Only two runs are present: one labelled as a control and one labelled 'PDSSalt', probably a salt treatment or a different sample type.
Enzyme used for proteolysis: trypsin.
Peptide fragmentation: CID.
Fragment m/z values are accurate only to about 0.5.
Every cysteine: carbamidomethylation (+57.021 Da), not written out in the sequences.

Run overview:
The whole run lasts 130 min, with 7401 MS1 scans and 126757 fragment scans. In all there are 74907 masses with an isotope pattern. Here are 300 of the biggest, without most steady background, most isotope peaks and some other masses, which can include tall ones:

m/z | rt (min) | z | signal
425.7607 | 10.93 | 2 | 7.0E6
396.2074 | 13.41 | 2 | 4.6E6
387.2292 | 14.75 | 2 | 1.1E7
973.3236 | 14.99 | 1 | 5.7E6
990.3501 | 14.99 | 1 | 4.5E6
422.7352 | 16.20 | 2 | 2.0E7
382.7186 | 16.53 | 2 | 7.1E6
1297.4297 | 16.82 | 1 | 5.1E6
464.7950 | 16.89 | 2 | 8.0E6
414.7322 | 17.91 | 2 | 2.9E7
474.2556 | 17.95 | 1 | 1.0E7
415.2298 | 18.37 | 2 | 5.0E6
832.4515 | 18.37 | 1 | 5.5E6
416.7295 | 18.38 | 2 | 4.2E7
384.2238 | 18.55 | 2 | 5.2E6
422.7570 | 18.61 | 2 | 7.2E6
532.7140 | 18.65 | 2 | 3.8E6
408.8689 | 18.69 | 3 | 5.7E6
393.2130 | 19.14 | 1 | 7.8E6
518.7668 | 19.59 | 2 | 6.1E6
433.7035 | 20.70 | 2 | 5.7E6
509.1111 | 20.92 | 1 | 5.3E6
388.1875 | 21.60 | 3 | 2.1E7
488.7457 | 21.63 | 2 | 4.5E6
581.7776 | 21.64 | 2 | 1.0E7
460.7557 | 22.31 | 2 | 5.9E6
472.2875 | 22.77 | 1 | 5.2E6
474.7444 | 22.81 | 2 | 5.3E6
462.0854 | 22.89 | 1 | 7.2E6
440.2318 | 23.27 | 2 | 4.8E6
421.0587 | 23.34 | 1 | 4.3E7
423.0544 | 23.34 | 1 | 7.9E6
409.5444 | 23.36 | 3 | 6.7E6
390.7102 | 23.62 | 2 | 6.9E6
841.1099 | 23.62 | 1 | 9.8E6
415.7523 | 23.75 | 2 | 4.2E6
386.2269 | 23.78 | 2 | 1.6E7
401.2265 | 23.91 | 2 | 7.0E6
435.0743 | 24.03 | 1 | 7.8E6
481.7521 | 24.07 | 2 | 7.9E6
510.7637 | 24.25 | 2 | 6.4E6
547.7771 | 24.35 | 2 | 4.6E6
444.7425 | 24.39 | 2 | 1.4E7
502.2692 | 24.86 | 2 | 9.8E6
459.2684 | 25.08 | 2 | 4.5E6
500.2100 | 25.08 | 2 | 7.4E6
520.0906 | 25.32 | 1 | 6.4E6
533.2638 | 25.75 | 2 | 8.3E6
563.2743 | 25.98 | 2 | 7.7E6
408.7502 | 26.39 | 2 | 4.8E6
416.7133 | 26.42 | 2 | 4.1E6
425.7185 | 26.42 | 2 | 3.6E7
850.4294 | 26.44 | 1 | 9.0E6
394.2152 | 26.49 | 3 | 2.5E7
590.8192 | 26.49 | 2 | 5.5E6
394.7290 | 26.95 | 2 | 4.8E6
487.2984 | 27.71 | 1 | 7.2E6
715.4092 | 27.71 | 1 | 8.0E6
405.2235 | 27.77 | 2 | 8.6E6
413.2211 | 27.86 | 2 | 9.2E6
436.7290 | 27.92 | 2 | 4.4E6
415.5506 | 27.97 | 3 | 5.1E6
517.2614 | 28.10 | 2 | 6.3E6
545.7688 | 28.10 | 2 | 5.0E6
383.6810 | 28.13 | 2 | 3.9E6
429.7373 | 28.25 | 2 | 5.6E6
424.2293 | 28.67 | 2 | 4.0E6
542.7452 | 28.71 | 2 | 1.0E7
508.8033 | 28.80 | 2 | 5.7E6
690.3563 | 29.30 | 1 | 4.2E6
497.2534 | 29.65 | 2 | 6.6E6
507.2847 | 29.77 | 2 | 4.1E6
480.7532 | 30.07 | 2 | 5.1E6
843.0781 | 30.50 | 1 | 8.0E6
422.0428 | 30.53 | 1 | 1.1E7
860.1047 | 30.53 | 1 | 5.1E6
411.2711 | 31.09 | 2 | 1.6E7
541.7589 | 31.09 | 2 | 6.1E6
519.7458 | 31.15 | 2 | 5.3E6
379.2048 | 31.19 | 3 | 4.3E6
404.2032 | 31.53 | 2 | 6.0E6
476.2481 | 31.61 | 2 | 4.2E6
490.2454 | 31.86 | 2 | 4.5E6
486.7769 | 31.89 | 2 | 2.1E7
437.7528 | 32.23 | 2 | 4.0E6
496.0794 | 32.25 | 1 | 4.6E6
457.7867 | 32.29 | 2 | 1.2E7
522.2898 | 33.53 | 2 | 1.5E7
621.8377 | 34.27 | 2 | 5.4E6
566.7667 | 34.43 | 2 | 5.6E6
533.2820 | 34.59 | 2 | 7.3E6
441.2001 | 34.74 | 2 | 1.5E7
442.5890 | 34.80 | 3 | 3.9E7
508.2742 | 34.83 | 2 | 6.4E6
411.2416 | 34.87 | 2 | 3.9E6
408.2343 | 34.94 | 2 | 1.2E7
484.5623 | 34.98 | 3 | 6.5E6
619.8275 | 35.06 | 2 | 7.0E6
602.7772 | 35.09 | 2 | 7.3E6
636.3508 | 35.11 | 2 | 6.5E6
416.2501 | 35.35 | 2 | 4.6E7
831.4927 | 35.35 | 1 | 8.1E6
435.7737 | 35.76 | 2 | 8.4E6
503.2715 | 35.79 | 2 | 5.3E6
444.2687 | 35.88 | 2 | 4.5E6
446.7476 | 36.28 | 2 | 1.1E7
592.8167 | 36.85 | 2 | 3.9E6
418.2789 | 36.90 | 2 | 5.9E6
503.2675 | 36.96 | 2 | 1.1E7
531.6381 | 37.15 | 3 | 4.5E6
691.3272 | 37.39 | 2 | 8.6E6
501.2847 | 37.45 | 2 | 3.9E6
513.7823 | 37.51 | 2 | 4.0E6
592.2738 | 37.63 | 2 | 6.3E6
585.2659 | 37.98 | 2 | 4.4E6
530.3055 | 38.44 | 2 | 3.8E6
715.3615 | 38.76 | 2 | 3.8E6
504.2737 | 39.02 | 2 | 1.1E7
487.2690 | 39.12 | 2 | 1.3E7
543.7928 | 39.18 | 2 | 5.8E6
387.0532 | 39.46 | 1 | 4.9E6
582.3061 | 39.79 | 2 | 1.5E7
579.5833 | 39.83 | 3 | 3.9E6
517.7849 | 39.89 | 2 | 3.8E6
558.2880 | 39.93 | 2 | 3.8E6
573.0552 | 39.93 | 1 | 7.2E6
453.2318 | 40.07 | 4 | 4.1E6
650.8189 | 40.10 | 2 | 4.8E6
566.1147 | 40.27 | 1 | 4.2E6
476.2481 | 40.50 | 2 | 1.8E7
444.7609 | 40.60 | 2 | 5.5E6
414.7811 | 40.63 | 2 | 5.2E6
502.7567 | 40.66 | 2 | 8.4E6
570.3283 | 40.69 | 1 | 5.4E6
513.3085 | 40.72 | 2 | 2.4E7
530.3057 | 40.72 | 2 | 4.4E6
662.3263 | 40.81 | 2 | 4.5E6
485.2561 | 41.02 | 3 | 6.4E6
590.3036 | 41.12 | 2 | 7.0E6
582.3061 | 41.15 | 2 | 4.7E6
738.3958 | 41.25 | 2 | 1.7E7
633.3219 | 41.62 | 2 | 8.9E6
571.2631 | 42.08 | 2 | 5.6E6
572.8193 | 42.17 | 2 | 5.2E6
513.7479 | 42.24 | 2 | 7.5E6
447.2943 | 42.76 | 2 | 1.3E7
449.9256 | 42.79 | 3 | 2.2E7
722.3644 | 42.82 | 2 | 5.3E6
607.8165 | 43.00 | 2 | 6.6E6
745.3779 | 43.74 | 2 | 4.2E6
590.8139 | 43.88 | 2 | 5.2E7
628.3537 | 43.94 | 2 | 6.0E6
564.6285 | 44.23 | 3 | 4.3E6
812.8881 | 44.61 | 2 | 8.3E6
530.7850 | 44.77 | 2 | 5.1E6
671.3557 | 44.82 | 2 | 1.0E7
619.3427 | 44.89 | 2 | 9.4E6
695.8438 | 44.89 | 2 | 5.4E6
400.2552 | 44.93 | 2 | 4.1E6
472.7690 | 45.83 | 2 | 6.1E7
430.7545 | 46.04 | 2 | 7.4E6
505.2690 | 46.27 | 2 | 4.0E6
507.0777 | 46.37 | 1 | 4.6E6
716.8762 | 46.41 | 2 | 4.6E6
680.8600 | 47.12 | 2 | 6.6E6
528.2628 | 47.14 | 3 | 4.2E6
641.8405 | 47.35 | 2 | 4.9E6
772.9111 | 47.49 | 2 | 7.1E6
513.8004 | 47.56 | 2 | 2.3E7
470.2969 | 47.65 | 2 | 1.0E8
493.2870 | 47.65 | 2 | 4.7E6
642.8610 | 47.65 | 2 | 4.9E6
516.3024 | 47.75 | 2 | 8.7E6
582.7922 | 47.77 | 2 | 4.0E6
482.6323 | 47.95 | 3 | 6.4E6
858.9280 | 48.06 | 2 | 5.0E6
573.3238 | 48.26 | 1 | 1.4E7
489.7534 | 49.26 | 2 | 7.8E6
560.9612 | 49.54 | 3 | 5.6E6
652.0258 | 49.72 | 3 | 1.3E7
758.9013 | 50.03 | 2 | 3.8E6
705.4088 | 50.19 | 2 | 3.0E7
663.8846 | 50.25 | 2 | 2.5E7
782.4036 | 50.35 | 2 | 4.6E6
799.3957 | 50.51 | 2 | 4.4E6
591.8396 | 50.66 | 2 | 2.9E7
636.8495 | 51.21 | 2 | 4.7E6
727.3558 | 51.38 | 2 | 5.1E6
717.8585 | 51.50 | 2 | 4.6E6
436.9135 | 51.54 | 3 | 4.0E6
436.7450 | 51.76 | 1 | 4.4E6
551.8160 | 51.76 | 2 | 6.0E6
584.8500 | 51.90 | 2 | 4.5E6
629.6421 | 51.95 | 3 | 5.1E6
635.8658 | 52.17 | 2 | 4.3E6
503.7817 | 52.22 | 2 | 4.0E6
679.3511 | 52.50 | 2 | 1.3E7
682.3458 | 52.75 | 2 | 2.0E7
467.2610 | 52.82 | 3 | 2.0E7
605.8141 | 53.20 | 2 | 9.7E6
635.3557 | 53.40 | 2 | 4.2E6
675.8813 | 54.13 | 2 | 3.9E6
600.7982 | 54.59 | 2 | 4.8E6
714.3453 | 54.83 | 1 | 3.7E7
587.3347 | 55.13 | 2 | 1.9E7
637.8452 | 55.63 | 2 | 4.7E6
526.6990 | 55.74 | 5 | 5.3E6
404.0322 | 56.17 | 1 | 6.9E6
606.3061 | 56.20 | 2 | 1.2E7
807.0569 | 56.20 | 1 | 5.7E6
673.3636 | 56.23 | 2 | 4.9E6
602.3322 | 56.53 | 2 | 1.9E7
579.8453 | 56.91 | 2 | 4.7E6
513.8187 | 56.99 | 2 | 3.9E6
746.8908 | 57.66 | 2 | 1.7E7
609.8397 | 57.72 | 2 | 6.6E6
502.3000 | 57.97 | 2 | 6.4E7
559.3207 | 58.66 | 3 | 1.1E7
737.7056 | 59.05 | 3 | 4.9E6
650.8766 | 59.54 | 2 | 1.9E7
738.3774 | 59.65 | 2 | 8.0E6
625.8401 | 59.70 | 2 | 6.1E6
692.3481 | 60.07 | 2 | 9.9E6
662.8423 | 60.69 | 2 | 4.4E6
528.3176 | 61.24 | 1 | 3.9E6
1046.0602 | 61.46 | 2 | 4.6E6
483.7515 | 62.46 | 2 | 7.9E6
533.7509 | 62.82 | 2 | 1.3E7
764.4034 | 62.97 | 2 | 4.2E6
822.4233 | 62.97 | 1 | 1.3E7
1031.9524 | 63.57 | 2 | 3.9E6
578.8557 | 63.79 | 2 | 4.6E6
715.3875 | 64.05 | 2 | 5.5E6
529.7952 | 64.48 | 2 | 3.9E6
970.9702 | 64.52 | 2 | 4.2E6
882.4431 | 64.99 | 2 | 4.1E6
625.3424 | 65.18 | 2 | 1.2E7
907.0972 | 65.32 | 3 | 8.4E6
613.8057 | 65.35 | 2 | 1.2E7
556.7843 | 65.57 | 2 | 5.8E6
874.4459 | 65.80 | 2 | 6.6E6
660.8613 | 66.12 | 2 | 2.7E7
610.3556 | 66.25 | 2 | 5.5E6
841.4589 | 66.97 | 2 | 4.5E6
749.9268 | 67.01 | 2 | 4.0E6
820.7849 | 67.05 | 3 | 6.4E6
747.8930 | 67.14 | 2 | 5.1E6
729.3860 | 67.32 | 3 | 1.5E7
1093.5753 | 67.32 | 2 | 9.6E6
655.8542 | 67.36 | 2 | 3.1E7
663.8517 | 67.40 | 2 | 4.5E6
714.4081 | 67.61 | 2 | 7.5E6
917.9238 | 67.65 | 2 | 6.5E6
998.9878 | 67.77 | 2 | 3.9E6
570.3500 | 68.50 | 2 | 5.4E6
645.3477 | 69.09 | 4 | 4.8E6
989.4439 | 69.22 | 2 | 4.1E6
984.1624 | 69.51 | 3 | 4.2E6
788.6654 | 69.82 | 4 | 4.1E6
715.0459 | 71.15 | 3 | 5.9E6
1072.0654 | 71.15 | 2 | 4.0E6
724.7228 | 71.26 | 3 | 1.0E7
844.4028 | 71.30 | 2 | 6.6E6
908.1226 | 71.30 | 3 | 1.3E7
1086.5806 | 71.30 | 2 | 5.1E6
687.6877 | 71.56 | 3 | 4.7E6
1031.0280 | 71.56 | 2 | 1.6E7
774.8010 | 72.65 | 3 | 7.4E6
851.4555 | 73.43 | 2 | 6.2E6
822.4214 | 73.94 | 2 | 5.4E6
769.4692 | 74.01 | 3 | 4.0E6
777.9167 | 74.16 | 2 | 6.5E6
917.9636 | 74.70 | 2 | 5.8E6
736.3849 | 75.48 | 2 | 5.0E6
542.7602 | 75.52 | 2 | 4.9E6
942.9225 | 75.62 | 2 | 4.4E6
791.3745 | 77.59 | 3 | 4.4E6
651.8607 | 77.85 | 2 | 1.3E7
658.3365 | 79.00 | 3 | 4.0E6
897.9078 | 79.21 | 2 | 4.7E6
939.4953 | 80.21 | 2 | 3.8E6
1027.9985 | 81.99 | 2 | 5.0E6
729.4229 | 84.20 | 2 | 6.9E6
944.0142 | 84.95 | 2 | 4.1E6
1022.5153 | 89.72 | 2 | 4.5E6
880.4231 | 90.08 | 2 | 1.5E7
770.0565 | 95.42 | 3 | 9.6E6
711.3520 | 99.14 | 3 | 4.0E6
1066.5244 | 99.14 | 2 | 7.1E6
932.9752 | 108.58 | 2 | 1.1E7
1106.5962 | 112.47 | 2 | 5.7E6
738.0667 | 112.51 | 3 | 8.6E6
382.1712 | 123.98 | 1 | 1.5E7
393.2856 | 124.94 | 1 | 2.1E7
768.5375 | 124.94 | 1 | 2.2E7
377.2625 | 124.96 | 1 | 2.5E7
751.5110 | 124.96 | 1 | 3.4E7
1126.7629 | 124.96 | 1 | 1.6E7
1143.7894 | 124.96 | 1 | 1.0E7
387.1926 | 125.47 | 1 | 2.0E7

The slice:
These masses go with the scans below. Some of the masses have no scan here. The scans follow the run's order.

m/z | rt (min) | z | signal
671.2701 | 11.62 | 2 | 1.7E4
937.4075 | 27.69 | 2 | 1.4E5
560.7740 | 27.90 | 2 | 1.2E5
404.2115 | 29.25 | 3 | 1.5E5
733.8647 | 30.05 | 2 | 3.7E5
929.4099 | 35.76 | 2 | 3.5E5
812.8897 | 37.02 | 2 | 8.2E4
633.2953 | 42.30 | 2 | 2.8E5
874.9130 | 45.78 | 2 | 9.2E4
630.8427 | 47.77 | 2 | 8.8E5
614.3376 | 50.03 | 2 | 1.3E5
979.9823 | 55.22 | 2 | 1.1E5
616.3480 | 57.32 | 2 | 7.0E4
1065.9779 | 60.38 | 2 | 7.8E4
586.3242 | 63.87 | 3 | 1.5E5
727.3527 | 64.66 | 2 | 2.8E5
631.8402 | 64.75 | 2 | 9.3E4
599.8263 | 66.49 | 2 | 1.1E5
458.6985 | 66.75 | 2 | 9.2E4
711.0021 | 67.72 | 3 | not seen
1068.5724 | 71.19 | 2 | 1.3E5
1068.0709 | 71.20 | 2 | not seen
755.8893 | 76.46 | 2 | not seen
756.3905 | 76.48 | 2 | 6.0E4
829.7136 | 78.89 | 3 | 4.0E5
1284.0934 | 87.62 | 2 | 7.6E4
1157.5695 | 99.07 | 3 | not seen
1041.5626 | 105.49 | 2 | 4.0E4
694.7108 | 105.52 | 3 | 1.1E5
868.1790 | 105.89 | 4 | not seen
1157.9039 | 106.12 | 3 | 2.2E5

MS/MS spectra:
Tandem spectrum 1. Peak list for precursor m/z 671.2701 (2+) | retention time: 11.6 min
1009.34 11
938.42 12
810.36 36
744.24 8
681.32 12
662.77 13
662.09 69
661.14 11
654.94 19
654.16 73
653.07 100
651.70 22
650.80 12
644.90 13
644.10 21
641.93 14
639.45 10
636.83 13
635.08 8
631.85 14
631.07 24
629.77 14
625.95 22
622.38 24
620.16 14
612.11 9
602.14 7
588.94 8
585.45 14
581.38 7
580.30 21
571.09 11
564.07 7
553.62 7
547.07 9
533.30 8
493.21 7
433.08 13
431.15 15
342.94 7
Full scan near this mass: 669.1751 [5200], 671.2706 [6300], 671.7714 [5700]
Annotation: 662.09 parent-H2O++, 810.36 y8+, 580.30 y6+, 644.10 b6-NH3+, 585.45 y11++, 938.42 y9+, 681.32 y7+, 661.14 b6+, 1009.34 y10+, 744.24 b7-H2O+, 493.21 y5+, 581.38 y6+ M+1
Suggested sequence: DGCAQETSSSSGR
Posterior probability: 0.99

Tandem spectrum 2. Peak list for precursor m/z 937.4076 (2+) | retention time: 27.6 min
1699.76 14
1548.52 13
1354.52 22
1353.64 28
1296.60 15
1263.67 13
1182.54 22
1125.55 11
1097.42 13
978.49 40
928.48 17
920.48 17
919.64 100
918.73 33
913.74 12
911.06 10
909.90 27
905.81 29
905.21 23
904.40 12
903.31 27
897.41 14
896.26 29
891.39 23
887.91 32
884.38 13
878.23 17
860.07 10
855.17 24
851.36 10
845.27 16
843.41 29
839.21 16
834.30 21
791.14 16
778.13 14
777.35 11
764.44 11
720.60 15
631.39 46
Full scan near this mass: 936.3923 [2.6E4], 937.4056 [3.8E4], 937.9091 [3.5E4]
Annotation: 978.49 y10+, 843.41 y19++, 896.26 b11+, 1353.64 y15+, 891.39 y9+, 1182.54 y12+, 1354.52 y15+ M+1, 834.30 y8+, 928.48 parent-H2O++, 1296.60 y14+, 1699.76 b20+, 897.41 b11+ M+1, 1097.42 b14+, 777.35 y7+, 1125.55 y11+
Suggested sequence: TSSSASGGGGFSGGGGNNM[Oxidation]LR
Posterior probability: 0.99

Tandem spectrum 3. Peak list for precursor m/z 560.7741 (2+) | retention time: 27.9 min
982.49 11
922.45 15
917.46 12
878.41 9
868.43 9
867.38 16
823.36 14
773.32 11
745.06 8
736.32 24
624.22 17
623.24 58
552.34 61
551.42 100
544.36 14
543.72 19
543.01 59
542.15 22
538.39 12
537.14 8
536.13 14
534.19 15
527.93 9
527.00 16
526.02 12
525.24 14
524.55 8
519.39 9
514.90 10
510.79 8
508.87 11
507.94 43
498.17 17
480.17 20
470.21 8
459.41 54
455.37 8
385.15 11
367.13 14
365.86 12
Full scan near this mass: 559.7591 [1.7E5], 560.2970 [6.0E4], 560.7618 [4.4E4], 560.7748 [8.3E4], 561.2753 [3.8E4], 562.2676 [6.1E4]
Annotation: 551.42 parent-H2O++, 623.24 y5+, 736.32 y6+, 480.17 b5-H2O+, 498.17 b5+, 624.22 y5+ M+1, 536.13 y4+, 367.13 b4-H2O+, 385.15 b4+, 878.41 y8+
Suggested sequence: ELAAISSNCR
Posterior probability: 0.90

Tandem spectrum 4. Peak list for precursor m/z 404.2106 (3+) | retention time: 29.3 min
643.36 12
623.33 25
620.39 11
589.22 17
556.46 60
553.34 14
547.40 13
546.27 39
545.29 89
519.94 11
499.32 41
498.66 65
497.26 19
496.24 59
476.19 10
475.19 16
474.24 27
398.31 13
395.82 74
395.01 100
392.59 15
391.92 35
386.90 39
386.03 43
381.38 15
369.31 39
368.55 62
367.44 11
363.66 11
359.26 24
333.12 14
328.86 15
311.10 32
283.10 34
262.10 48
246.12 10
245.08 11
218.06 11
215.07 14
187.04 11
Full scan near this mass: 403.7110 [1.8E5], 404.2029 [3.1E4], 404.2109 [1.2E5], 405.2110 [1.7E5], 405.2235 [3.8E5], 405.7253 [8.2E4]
Annotation: 498.66 y9++, 556.46 y10++, 391.92 y7++, 328.86 b6++, 215.07 b2+, 333.12 y9+++, 398.31 parent-H2O+++, 187.04 a2+
Suggested sequence: VDDVINVSGHR
Posterior probability: 0.45

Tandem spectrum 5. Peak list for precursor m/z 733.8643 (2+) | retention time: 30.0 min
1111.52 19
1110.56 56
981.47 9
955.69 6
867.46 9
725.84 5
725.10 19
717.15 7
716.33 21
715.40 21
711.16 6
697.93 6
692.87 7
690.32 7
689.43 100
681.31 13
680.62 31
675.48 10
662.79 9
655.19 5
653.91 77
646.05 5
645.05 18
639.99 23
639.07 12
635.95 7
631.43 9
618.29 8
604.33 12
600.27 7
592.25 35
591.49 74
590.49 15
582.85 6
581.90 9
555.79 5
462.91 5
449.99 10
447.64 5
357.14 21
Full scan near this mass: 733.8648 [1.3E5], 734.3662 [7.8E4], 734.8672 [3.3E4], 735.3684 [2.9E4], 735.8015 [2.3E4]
Annotation: 689.43 b14++, 653.91 b13++, 1110.56 b11+, 357.14 y4+, 1111.52 b11+ M+1, 725.10 parent-H2O++, 681.31 b7+, 604.33 b12++, 675.48 y14-H2O++, 981.47 b10+, 867.46 b9+, 618.29 y13-H2O++, 600.27 y6+
Suggested sequence: VNSGVSHSVNEPVAA
Posterior probability: 0.99

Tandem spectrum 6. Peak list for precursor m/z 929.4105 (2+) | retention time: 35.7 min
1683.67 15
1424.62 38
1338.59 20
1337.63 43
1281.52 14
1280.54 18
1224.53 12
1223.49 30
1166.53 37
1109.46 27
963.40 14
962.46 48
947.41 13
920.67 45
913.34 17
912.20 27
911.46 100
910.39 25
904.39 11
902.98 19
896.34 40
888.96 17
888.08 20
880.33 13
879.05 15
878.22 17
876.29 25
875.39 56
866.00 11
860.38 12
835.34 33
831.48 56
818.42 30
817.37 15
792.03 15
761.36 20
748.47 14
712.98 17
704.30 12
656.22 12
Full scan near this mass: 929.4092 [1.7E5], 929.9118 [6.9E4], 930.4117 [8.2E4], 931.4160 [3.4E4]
Compared with scan 2, this peptide measures about 15.99 Da lighter. The peaks in common include that scan's b11+. Moved by the same mass: scan 2's b20+ to 1683.67, y7+ to 761.36, y8+ to 818.42, y9+ to 875.39, y10+ to 962.46.
Annotation: 875.39 y9+, 962.46 y10+, 920.67 parent-H2O++, 1337.63 y15+, 896.34 b11+, 1424.62 y16+, 1166.53 y12+, 835.34 y19++, 1223.49 y13+, 818.42 y8+, 1109.46 y11+, 876.29 y9+ M+1, 761.36 y7+, 1338.59 y15+ M+1, 1280.54 y14+, 712.98 y16++, 792.03 y18++, 1683.67 b20+, 1281.52 y14+ M+1, 748.47 y17++, 963.40 y10+ M+1, 704.30 y6+, 1224.53 y13+ M+1
Suggested sequence: TSSSASGGGGFSGGGGNNMLR
Posterior probability: 0.99

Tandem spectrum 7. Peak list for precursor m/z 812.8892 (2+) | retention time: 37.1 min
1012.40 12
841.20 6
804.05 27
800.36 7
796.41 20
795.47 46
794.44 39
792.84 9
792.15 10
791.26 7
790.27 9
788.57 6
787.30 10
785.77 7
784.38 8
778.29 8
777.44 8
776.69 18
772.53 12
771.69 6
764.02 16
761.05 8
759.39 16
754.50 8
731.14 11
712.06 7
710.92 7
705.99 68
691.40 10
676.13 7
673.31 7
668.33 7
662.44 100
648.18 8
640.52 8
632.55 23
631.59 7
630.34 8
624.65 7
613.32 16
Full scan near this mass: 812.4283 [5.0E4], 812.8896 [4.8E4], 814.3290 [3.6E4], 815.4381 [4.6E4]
Annotation: 662.44 y13++, 705.99 y14++, 804.05 parent-H2O++, 613.32 y7+, 1012.40 b9+
Suggested sequence: DVSPECQPVGGGPVAR
Posterior probability: 0.90

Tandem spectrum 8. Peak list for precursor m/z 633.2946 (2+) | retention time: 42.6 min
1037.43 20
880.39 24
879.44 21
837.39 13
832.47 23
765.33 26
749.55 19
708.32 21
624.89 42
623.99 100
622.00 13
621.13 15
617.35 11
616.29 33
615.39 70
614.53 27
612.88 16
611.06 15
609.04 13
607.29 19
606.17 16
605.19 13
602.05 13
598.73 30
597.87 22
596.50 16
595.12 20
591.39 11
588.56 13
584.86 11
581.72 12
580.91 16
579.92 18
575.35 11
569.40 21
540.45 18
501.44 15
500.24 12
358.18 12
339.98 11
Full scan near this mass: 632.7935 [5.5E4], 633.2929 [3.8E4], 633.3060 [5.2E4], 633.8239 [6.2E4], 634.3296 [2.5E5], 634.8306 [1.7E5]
Annotation: 623.99 parent-H2O++, 765.33 y7+, 708.32 y6+, 879.44 y8+, 358.18 a4+ or y3-NH3+, 500.24 b5+, 575.35 y5-H2O+
Suggested sequence: GDNVNGDAFDLK isolated at M+1
Posterior probability: 0.65

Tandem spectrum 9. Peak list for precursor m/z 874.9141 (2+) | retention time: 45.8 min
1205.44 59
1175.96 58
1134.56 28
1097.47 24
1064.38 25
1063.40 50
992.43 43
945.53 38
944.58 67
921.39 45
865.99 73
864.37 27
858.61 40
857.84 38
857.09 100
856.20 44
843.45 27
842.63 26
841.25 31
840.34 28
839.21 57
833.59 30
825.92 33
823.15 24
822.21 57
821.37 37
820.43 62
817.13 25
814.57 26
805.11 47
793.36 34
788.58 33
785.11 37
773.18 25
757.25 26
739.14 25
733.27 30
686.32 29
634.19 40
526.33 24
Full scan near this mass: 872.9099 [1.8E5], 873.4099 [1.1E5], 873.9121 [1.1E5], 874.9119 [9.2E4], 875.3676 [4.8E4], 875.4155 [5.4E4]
Annotation: 865.99 parent-H2O++, 820.43 y8+, 1205.44 y13+, 1063.40 y11+, 921.39 y9+, 992.43 y10+, 634.19 y6+, 821.37 y8+ M+1, 733.27 y7+, 686.32 b7+, 1134.56 y12+, 757.25 b8+, 1064.38 y11+ M+1, 526.33 b5-H2O+, 1097.47 b12-H2O+
Suggested sequence: VEDTVAAAATSVDDAEGK
Posterior probability: 0.90

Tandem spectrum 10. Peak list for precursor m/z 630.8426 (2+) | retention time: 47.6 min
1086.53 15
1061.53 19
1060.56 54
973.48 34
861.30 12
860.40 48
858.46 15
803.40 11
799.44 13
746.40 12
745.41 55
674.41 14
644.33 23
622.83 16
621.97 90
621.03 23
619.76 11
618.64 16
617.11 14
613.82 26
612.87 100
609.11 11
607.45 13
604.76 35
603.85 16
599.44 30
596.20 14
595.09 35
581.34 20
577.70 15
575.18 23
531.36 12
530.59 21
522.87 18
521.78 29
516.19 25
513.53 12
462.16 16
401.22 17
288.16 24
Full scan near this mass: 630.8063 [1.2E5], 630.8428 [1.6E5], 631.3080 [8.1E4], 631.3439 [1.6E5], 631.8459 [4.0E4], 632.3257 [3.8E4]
Annotation: 621.97 parent-H2O++, 745.41 y6+, 1060.56 y9+, 860.40 b8+, 973.48 y8+, 516.19 b5+, 288.16 b3+ or y2+, 644.33 y5+, 581.34 y10++, 1061.53 y9+ M+1, 401.22 y3+, 1086.53 b10+, 858.46 y7+, 746.40 y6+ M+1, 861.30 b8+ M+1
Suggested sequence: VTSDLTNEIIR
Posterior probability: 0.99

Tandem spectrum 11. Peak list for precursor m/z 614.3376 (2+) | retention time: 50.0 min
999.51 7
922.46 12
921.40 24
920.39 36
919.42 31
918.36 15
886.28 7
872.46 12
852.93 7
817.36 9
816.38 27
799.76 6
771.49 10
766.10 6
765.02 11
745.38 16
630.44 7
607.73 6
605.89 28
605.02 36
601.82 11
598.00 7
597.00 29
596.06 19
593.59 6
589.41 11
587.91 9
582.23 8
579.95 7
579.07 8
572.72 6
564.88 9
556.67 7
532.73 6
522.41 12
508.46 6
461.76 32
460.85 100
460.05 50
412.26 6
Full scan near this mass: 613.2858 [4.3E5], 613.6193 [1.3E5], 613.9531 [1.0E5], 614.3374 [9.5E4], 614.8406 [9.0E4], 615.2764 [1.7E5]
Annotation: 605.02 parent-H2O++, 816.38 y7+, 745.38 y6+, 522.41 y9++, 817.36 y7+ M+1, 579.07 y10++, 630.44 y5+, 412.26 b4+
Suggested sequence: ALNLADDQVLR
Posterior probability: 0.99

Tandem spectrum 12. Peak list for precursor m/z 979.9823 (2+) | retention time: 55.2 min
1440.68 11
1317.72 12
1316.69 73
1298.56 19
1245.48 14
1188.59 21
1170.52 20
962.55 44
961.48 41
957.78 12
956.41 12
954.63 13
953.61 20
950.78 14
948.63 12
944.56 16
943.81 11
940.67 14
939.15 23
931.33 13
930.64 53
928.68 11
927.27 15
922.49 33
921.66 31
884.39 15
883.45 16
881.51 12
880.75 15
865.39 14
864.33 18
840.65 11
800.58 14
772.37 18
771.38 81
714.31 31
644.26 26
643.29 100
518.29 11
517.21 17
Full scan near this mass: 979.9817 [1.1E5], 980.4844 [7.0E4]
Annotation: 643.29 y6+, 771.38 y8+, 1316.69 b13+, 714.31 y7+, 644.26 y6+ M+1, 1188.59 b11+, 1170.52 b11-H2O+, 1298.56 b13-H2O+, 772.37 y8+ M+1, 1245.48 b12+, 956.41 b9-H2O+, 1317.72 b13+ M+1, 1440.68 y14-H2O+
Suggested sequence: GDTQVLCTVTLGAPGDAQR
Posterior probability: 0.60

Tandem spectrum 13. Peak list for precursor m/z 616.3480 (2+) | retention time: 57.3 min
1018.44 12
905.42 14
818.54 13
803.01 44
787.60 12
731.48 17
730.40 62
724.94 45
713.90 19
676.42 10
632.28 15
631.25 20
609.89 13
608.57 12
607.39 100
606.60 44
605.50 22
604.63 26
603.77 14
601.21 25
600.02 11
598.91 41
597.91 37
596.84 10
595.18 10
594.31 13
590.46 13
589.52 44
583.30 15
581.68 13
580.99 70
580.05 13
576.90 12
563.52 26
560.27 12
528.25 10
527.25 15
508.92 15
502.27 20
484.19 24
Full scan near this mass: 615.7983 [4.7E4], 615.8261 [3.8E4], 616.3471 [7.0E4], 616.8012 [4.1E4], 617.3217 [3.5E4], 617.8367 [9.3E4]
Annotation: 607.39 parent-H2O++, 730.40 y7+, 601.21 b6+, 484.19 b5-H2O+, 631.25 y6+, 502.27 b5+, 731.48 y7+ M+1, 583.30 b6-H2O+, 560.27 y5+
Suggested sequence: SLTSIVADAVQK
Posterior probability: 0.90

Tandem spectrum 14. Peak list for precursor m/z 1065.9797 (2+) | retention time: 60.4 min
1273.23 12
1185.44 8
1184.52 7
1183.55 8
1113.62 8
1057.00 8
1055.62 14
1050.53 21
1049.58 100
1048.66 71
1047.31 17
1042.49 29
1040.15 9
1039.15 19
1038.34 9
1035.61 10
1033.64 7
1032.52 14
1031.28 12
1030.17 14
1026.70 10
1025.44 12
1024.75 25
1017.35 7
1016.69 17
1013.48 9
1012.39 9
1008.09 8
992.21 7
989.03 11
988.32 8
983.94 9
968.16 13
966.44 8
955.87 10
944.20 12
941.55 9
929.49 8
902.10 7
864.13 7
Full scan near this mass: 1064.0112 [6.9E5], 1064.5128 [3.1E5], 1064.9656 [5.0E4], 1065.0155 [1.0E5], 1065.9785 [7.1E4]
Annotation: nothing assigned
Suggested sequence: no peptide assigned

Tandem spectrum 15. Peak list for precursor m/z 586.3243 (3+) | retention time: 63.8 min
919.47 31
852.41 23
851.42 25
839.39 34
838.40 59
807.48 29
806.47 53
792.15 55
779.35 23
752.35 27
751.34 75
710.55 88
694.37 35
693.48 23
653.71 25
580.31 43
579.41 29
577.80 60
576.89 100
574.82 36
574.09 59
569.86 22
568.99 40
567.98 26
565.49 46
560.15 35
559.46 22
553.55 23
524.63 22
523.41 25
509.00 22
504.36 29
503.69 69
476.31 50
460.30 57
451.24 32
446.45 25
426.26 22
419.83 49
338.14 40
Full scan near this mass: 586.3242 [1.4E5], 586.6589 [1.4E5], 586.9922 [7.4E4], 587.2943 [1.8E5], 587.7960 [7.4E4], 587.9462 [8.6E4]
Annotation: 710.55 b13++, 751.34 y6+, 503.69 b9++, 838.40 y7+, 460.30 b8++, 792.15 b14++, 806.47 b7+, 476.31 y8++, 419.83 y7++, 580.31 b5+, 338.14 y2+, 694.37 y5+, 839.39 y7+ M+1, 451.24 y3+, 919.47 b8+, 807.48 b7+ M+1, 579.41 y4+, 752.35 y6+ M+1, 523.41 b10-H2O++, 653.71 b12++, 779.35 y13++, 693.48 b6+
Suggested sequence: SIEHILILSGDQLYR
Posterior probability: 0.99

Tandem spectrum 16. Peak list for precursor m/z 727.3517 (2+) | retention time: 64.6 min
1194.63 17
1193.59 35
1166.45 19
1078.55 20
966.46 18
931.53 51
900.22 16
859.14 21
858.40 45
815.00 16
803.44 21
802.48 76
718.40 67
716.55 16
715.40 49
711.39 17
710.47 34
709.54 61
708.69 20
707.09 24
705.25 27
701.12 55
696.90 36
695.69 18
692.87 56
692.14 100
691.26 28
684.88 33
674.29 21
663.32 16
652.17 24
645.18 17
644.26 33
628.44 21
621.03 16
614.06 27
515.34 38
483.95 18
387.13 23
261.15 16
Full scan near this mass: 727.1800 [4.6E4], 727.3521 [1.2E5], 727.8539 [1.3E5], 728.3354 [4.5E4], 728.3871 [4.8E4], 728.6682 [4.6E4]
Annotation: 802.48 y7+, 718.40 parent-H2O++, 931.53 y8+, 715.40 y6+, 515.34 y4+, 1193.59 y10+, 652.17 b5+, 387.13 y3+, 803.44 y7+ M+1, 628.44 y5+, 1078.55 y9+, 1166.45 b10+, 1194.63 y10+ M+1, 716.55 y6+ M+1, 261.15 b2+
Suggested sequence: MEDFESSLQVLR
Posterior probability: 0.99

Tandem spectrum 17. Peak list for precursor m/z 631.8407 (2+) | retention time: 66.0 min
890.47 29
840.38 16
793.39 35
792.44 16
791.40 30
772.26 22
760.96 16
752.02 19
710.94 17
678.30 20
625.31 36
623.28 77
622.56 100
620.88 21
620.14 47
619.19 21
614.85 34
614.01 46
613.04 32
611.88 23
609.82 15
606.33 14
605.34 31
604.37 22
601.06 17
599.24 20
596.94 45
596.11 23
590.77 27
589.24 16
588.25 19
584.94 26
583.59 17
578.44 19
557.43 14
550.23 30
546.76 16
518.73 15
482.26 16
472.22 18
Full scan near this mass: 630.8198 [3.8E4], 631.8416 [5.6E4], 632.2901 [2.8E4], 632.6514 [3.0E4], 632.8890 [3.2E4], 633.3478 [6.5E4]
Annotation: 622.56 parent-H2O++, 791.40 y6+, 550.23 y4+, 890.47 y7+, 678.30 y5+, 472.22 b5+, 792.44 y6+ M+1
Suggested sequence: DGTVVLQFEVR
Posterior probability: 0.90

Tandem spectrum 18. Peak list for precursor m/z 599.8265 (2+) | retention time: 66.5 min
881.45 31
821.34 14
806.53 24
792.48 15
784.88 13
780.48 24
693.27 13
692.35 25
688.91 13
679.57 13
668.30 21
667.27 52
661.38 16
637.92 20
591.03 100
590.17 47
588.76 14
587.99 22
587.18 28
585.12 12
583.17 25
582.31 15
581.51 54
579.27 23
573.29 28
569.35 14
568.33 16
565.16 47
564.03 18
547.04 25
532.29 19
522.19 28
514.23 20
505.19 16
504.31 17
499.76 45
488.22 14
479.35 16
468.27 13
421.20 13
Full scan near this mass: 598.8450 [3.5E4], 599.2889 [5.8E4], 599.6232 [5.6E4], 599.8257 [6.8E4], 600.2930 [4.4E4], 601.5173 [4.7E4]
Annotation: 591.03 parent-H2O++, 667.27 y5+, 881.45 y7+, 780.48 y6+, 668.30 y5+ M+1, 514.23 b5-H2O+, 532.29 b5+, 504.31 y4+
Suggested sequence: FGLTLYTLDR
Posterior probability: 0.90

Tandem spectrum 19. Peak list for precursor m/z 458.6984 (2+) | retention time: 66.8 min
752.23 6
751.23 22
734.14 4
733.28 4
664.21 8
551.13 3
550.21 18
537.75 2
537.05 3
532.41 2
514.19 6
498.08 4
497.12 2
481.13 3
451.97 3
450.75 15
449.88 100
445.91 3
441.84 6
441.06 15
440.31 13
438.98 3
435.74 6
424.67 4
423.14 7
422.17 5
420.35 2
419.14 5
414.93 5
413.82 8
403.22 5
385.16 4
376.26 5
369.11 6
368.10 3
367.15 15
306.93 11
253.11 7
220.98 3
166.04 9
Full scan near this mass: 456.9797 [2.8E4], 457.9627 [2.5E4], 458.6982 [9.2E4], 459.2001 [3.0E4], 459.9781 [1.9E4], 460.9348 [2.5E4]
Annotation: 449.88 parent-H2O++, 751.23 b7+, 550.21 b5+, 367.15 y3+, 166.04 y1+, 664.21 b6+, 253.11 y2+, 752.23 b7+ M+1, 514.19 y4+, 403.22 b4+, 385.16 b4-H2O+, 733.28 b7-H2O+, 551.13 b5+ M+1, 368.10 y3+ M+1, 497.12 y4-NH3+
Suggested sequence: AMSIM[Oxidation]NSF
Posterior probability: 0.85
Close rivals: AM[Oxidation]SIMNSF, 0.10
The peaks do not settle the modification site.

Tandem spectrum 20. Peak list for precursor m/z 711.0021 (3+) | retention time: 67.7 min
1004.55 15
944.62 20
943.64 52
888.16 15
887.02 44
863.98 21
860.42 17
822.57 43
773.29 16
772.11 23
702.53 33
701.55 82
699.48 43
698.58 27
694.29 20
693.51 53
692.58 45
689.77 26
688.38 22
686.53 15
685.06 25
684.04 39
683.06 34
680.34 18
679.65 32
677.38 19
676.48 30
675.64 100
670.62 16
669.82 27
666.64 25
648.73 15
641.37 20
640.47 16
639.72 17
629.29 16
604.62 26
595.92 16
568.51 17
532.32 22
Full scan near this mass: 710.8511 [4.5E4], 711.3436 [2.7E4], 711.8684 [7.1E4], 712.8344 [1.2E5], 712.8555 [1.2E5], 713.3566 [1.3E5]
Annotation: 943.64 y17++, 887.02 y16++, 822.57 y15++, 679.65 y12++, 772.11 y14++
Suggested sequence: DELETALIEHEMGDADTIK isolated at M+1
Posterior probability: 0.70

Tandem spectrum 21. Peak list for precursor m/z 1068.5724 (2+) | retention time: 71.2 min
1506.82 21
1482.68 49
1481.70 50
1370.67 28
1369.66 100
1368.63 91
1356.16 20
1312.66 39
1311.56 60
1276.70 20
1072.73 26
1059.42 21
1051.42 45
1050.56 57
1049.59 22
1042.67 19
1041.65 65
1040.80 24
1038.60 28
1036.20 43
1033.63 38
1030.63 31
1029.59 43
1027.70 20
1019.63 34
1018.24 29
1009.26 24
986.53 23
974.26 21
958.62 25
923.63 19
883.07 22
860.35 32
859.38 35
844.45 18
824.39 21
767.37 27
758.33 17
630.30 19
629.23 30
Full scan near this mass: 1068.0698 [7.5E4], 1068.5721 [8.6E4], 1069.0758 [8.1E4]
Annotation: 1368.63 y13+, 1311.56 y12+, 1481.70 y14+, 1482.68 y14+ M+1, 1029.59 y9+, 1312.66 y12+ M+1, 859.38 y7+, 1030.63 y9+ M+1, 629.23 y5+, 767.37 b7+, 958.62 y8+, 883.07 y17++, 824.39 b8+, 1506.82 b15+, 1276.70 b13+, 758.33 y6+
Suggested sequence: QEILAVLGPNAAVTEPDLER isolated at M+1
Posterior probability: 0.90

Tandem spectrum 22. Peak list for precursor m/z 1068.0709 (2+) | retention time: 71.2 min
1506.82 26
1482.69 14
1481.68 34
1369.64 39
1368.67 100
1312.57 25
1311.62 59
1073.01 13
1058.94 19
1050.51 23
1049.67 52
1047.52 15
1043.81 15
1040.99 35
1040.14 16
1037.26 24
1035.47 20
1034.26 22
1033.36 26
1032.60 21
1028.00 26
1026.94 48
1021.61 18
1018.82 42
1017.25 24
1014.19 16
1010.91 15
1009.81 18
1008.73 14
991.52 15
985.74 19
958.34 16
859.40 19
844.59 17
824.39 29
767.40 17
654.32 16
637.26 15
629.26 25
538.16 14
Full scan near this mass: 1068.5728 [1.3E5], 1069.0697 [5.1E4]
Annotation: 1368.67 y13+, 1311.62 y12+, 1369.64 y13+ M+1, 1481.68 y14+, 824.39 b8+, 1506.82 b15+, 1312.57 y12+ M+1, 629.26 y5+, 859.40 y7+, 1058.94 parent-H2O++, 767.40 b7+, 654.32 b6+, 958.34 y8+, 637.26 b6-NH3+, 1482.69 y14+ M+1, 538.16 b5-NH3+
Suggested sequence: QEILAVLGPNAAVTEPDLER
Posterior probability: 0.90

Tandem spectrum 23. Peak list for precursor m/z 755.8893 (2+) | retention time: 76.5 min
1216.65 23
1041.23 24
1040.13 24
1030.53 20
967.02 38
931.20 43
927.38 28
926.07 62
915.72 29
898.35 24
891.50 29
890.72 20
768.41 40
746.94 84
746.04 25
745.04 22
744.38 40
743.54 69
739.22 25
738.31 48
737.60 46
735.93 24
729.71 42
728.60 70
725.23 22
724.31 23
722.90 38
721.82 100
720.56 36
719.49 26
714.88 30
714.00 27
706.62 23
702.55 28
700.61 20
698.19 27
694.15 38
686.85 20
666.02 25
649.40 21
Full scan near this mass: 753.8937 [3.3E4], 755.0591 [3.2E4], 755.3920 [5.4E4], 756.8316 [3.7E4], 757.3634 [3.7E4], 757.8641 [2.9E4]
Annotation: 746.94 parent-H2O++, 743.54 b6+, 744.38 b6+ M+1, 768.41 y7+, 915.72 y8+, 1216.65 y11+, 1030.53 y9+
Suggested sequence: MYSVDFGPLNVLR
Posterior probability: 0.70

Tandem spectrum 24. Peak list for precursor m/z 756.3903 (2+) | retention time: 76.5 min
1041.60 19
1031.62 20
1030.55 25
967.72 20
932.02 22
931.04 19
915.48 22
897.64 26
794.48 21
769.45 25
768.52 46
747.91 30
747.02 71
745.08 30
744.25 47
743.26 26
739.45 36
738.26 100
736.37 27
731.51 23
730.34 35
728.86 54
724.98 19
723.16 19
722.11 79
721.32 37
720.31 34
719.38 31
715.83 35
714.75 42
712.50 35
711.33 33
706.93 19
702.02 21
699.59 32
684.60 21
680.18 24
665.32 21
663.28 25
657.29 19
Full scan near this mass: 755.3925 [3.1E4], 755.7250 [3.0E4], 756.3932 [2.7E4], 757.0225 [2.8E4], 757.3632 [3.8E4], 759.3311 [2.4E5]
Annotation: 747.02 parent-H2O++, 768.52 y7+, 711.33 y6+, 743.26 b6+, 769.45 y7+ M+1, 1030.55 y9+, 915.48 y8+, 1031.62 y9+ M+1
Suggested sequence: MYSVDFGPLNVLR isolated at M+1
Posterior probability: 0.75

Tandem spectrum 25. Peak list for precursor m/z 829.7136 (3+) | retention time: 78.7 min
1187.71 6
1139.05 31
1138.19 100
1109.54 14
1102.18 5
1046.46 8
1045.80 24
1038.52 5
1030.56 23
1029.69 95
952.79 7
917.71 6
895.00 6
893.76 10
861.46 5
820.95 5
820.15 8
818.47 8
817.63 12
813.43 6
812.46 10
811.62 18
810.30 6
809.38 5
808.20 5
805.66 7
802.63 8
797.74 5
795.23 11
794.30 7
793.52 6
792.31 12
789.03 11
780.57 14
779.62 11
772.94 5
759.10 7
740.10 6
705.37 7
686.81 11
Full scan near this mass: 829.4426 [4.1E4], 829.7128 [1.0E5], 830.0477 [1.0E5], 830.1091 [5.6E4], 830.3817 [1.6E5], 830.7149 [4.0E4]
Annotation: 1138.19 y19++, 1029.69 y17++, 1109.54 y18++, 792.31 y20+++, 779.62 y5+, 686.81 y17+++, 810.30 b8-H2O+, 1187.71 y20++, 861.46 y6-NH3+
Suggested sequence: IVGCPGDEGEDEHDVVWFWLK
Posterior probability: 0.90

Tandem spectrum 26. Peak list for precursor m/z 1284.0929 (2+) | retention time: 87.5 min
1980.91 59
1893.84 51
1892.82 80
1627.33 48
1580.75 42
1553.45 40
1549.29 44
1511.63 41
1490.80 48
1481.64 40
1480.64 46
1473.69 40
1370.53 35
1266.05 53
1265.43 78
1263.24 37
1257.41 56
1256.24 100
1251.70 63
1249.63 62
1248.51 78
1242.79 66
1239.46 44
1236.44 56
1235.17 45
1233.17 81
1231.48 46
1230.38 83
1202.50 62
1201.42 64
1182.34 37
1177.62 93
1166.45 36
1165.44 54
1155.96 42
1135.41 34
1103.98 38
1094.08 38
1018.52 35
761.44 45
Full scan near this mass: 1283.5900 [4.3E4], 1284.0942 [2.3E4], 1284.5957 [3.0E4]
Annotation: 1177.62 y21++, 1892.82 y16+, 1201.42 b11+, 1202.50 b11+ M+1, 1236.44 y11+, 1165.44 y10+, 1893.84 y16+ M+1, 1480.64 y13+, 761.44 y7+, 1481.64 y13+ M+1, 1166.45 y10+ M+1, 1018.52 y9+
Suggested sequence: IVSTGESPEWDEAFAWAFDSPPK isolated at M+1
Posterior probability: 0.90

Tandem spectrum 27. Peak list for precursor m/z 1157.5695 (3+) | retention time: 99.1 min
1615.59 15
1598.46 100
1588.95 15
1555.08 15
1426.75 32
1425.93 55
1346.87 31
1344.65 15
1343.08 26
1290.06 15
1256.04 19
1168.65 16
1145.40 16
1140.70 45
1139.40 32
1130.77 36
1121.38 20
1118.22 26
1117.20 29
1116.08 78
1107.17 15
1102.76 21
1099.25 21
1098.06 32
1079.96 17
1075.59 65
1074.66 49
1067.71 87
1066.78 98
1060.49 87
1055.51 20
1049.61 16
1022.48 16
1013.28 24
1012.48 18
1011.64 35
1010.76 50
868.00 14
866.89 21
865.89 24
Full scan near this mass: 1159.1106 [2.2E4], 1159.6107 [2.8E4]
Annotation: 1425.93 y26++, 1346.87 y24++, 1290.06 y23++, 1588.95 y14+ or y30-H2O++
Suggested sequence: FQSSAVSALQEAAESYLVGLFEDTNLCAIHAK isolated at M+1
Posterior probability: 0.60

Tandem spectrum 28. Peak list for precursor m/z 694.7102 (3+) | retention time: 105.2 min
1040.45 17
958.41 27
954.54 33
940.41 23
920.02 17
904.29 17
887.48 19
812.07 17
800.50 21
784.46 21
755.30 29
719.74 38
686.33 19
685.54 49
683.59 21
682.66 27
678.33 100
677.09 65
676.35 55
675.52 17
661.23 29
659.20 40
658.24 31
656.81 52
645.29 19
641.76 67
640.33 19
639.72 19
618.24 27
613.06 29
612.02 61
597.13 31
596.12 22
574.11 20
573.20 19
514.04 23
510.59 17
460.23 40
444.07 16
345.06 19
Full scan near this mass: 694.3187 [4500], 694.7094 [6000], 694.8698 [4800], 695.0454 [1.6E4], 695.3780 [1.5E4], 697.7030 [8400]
Annotation: 678.33 y15++, 641.76 b14++, 460.23 y4+, 719.74 b16++, 954.54 b21++, 755.30 b17++, 958.41 y10+, 940.41 b10+, 800.50 y8+, 573.20 y5+, 345.06 y3+, 887.48 y9+, 920.02 y20++, 812.07 b18++
Suggested sequence: DQLADIAAAAALASGVALDAVR
Posterior probability: 0.90

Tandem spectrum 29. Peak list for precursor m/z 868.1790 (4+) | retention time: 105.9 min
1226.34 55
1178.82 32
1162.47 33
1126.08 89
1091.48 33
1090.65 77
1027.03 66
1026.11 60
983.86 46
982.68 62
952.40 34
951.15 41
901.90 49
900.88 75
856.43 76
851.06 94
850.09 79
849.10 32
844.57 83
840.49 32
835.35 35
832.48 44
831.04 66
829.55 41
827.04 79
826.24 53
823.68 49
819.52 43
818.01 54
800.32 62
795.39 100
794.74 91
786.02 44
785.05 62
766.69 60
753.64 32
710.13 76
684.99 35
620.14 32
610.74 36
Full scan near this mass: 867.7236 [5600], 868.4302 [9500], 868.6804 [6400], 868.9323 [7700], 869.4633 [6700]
Annotation: 1126.08 y20++, 1090.65 y19++, 900.88 y16++, 982.68 y17++, 1026.11 y18++, 1226.34 y22++, 835.35 b16++
Suggested sequence: FQSSAVSALQEAAESYLVGLFEDTNLCAIHAK
Posterior probability: 0.90

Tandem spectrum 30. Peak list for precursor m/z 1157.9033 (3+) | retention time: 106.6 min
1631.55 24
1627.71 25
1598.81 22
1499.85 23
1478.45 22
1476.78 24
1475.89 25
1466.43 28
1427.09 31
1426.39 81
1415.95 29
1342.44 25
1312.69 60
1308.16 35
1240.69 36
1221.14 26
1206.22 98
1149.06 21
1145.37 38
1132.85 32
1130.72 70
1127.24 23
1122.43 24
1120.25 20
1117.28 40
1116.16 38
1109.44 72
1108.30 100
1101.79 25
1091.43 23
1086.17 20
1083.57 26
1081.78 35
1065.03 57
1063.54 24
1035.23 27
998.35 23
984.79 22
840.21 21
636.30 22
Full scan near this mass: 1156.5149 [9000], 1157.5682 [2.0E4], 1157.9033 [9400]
Annotation: 1108.30 y31+++, 1466.43 b27++ or y27-H2O++, 636.30 y11++
Suggested sequence: FQSSAVSALQEAAESYLVGLFEDTNLCAIHAK isolated at M+2
Posterior probability: 0.25
Close rivals: FQSSAVSALQEAAESYLVGLFEDTN[Deamidated]LCAIHAK isolated at M+1, 0.05
Either deamidation, or the instrument picked a heavier isotope.

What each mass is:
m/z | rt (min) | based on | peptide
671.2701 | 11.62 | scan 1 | DGCAQETSSSSGR
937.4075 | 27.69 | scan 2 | TSSSASGGGGFSGGGGNNM[Oxidation]LR
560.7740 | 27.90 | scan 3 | ELAAISSNCR
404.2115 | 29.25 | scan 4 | VDDVINVSGHR (only a guess)
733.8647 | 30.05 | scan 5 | VNSGVSHSVNEPVAA
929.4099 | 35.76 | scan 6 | TSSSASGGGGFSGGGGNNMLR
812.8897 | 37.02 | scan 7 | DVSPECQPVGGGPVAR
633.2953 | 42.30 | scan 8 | GDNVNGDAFDLK isolated at M+1 (uncertain)
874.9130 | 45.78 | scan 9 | VEDTVAAAATSVDDAEGK
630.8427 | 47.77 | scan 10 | VTSDLTNEIIR
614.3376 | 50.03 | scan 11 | ALNLADDQVLR
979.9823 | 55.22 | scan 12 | GDTQVLCTVTLGAPGDAQR (uncertain)
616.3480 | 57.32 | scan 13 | SLTSIVADAVQK
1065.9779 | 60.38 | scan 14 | unassigned
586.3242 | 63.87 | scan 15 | SIEHILILSGDQLYR
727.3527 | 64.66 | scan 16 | MEDFESSLQVLR
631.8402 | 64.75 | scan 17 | DGTVVLQFEVR
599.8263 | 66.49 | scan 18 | FGLTLYTLDR
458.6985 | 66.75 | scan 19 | AMSIM[Oxidation]NSF (site uncertain)
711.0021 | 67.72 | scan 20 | DELETALIEHEMGDADTIK isolated at M+1 (uncertain)
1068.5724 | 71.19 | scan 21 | QEILAVLGPNAAVTEPDLER isolated at M+1
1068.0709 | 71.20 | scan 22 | QEILAVLGPNAAVTEPDLER
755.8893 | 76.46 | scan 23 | MYSVDFGPLNVLR (uncertain)
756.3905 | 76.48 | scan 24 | MYSVDFGPLNVLR isolated at M+1 (uncertain)
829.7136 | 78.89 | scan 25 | IVGCPGDEGEDEHDVVWFWLK
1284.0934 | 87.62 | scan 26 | IVSTGESPEWDEAFAWAFDSPPK isolated at M+1
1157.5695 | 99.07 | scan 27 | FQSSAVSALQEAAESYLVGLFEDTNLCAIHAK isolated at M+1 (uncertain)
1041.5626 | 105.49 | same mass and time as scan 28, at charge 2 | DQLADIAAAAALASGVALDAVR
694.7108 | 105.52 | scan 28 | DQLADIAAAAALASGVALDAVR
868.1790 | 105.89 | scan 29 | FQSSAVSALQEAAESYLVGLFEDTNLCAIHAK
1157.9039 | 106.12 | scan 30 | FQSSAVSALQEAAESYLVGLFEDTNLCAIHAK isolated at M+2 (only a guess)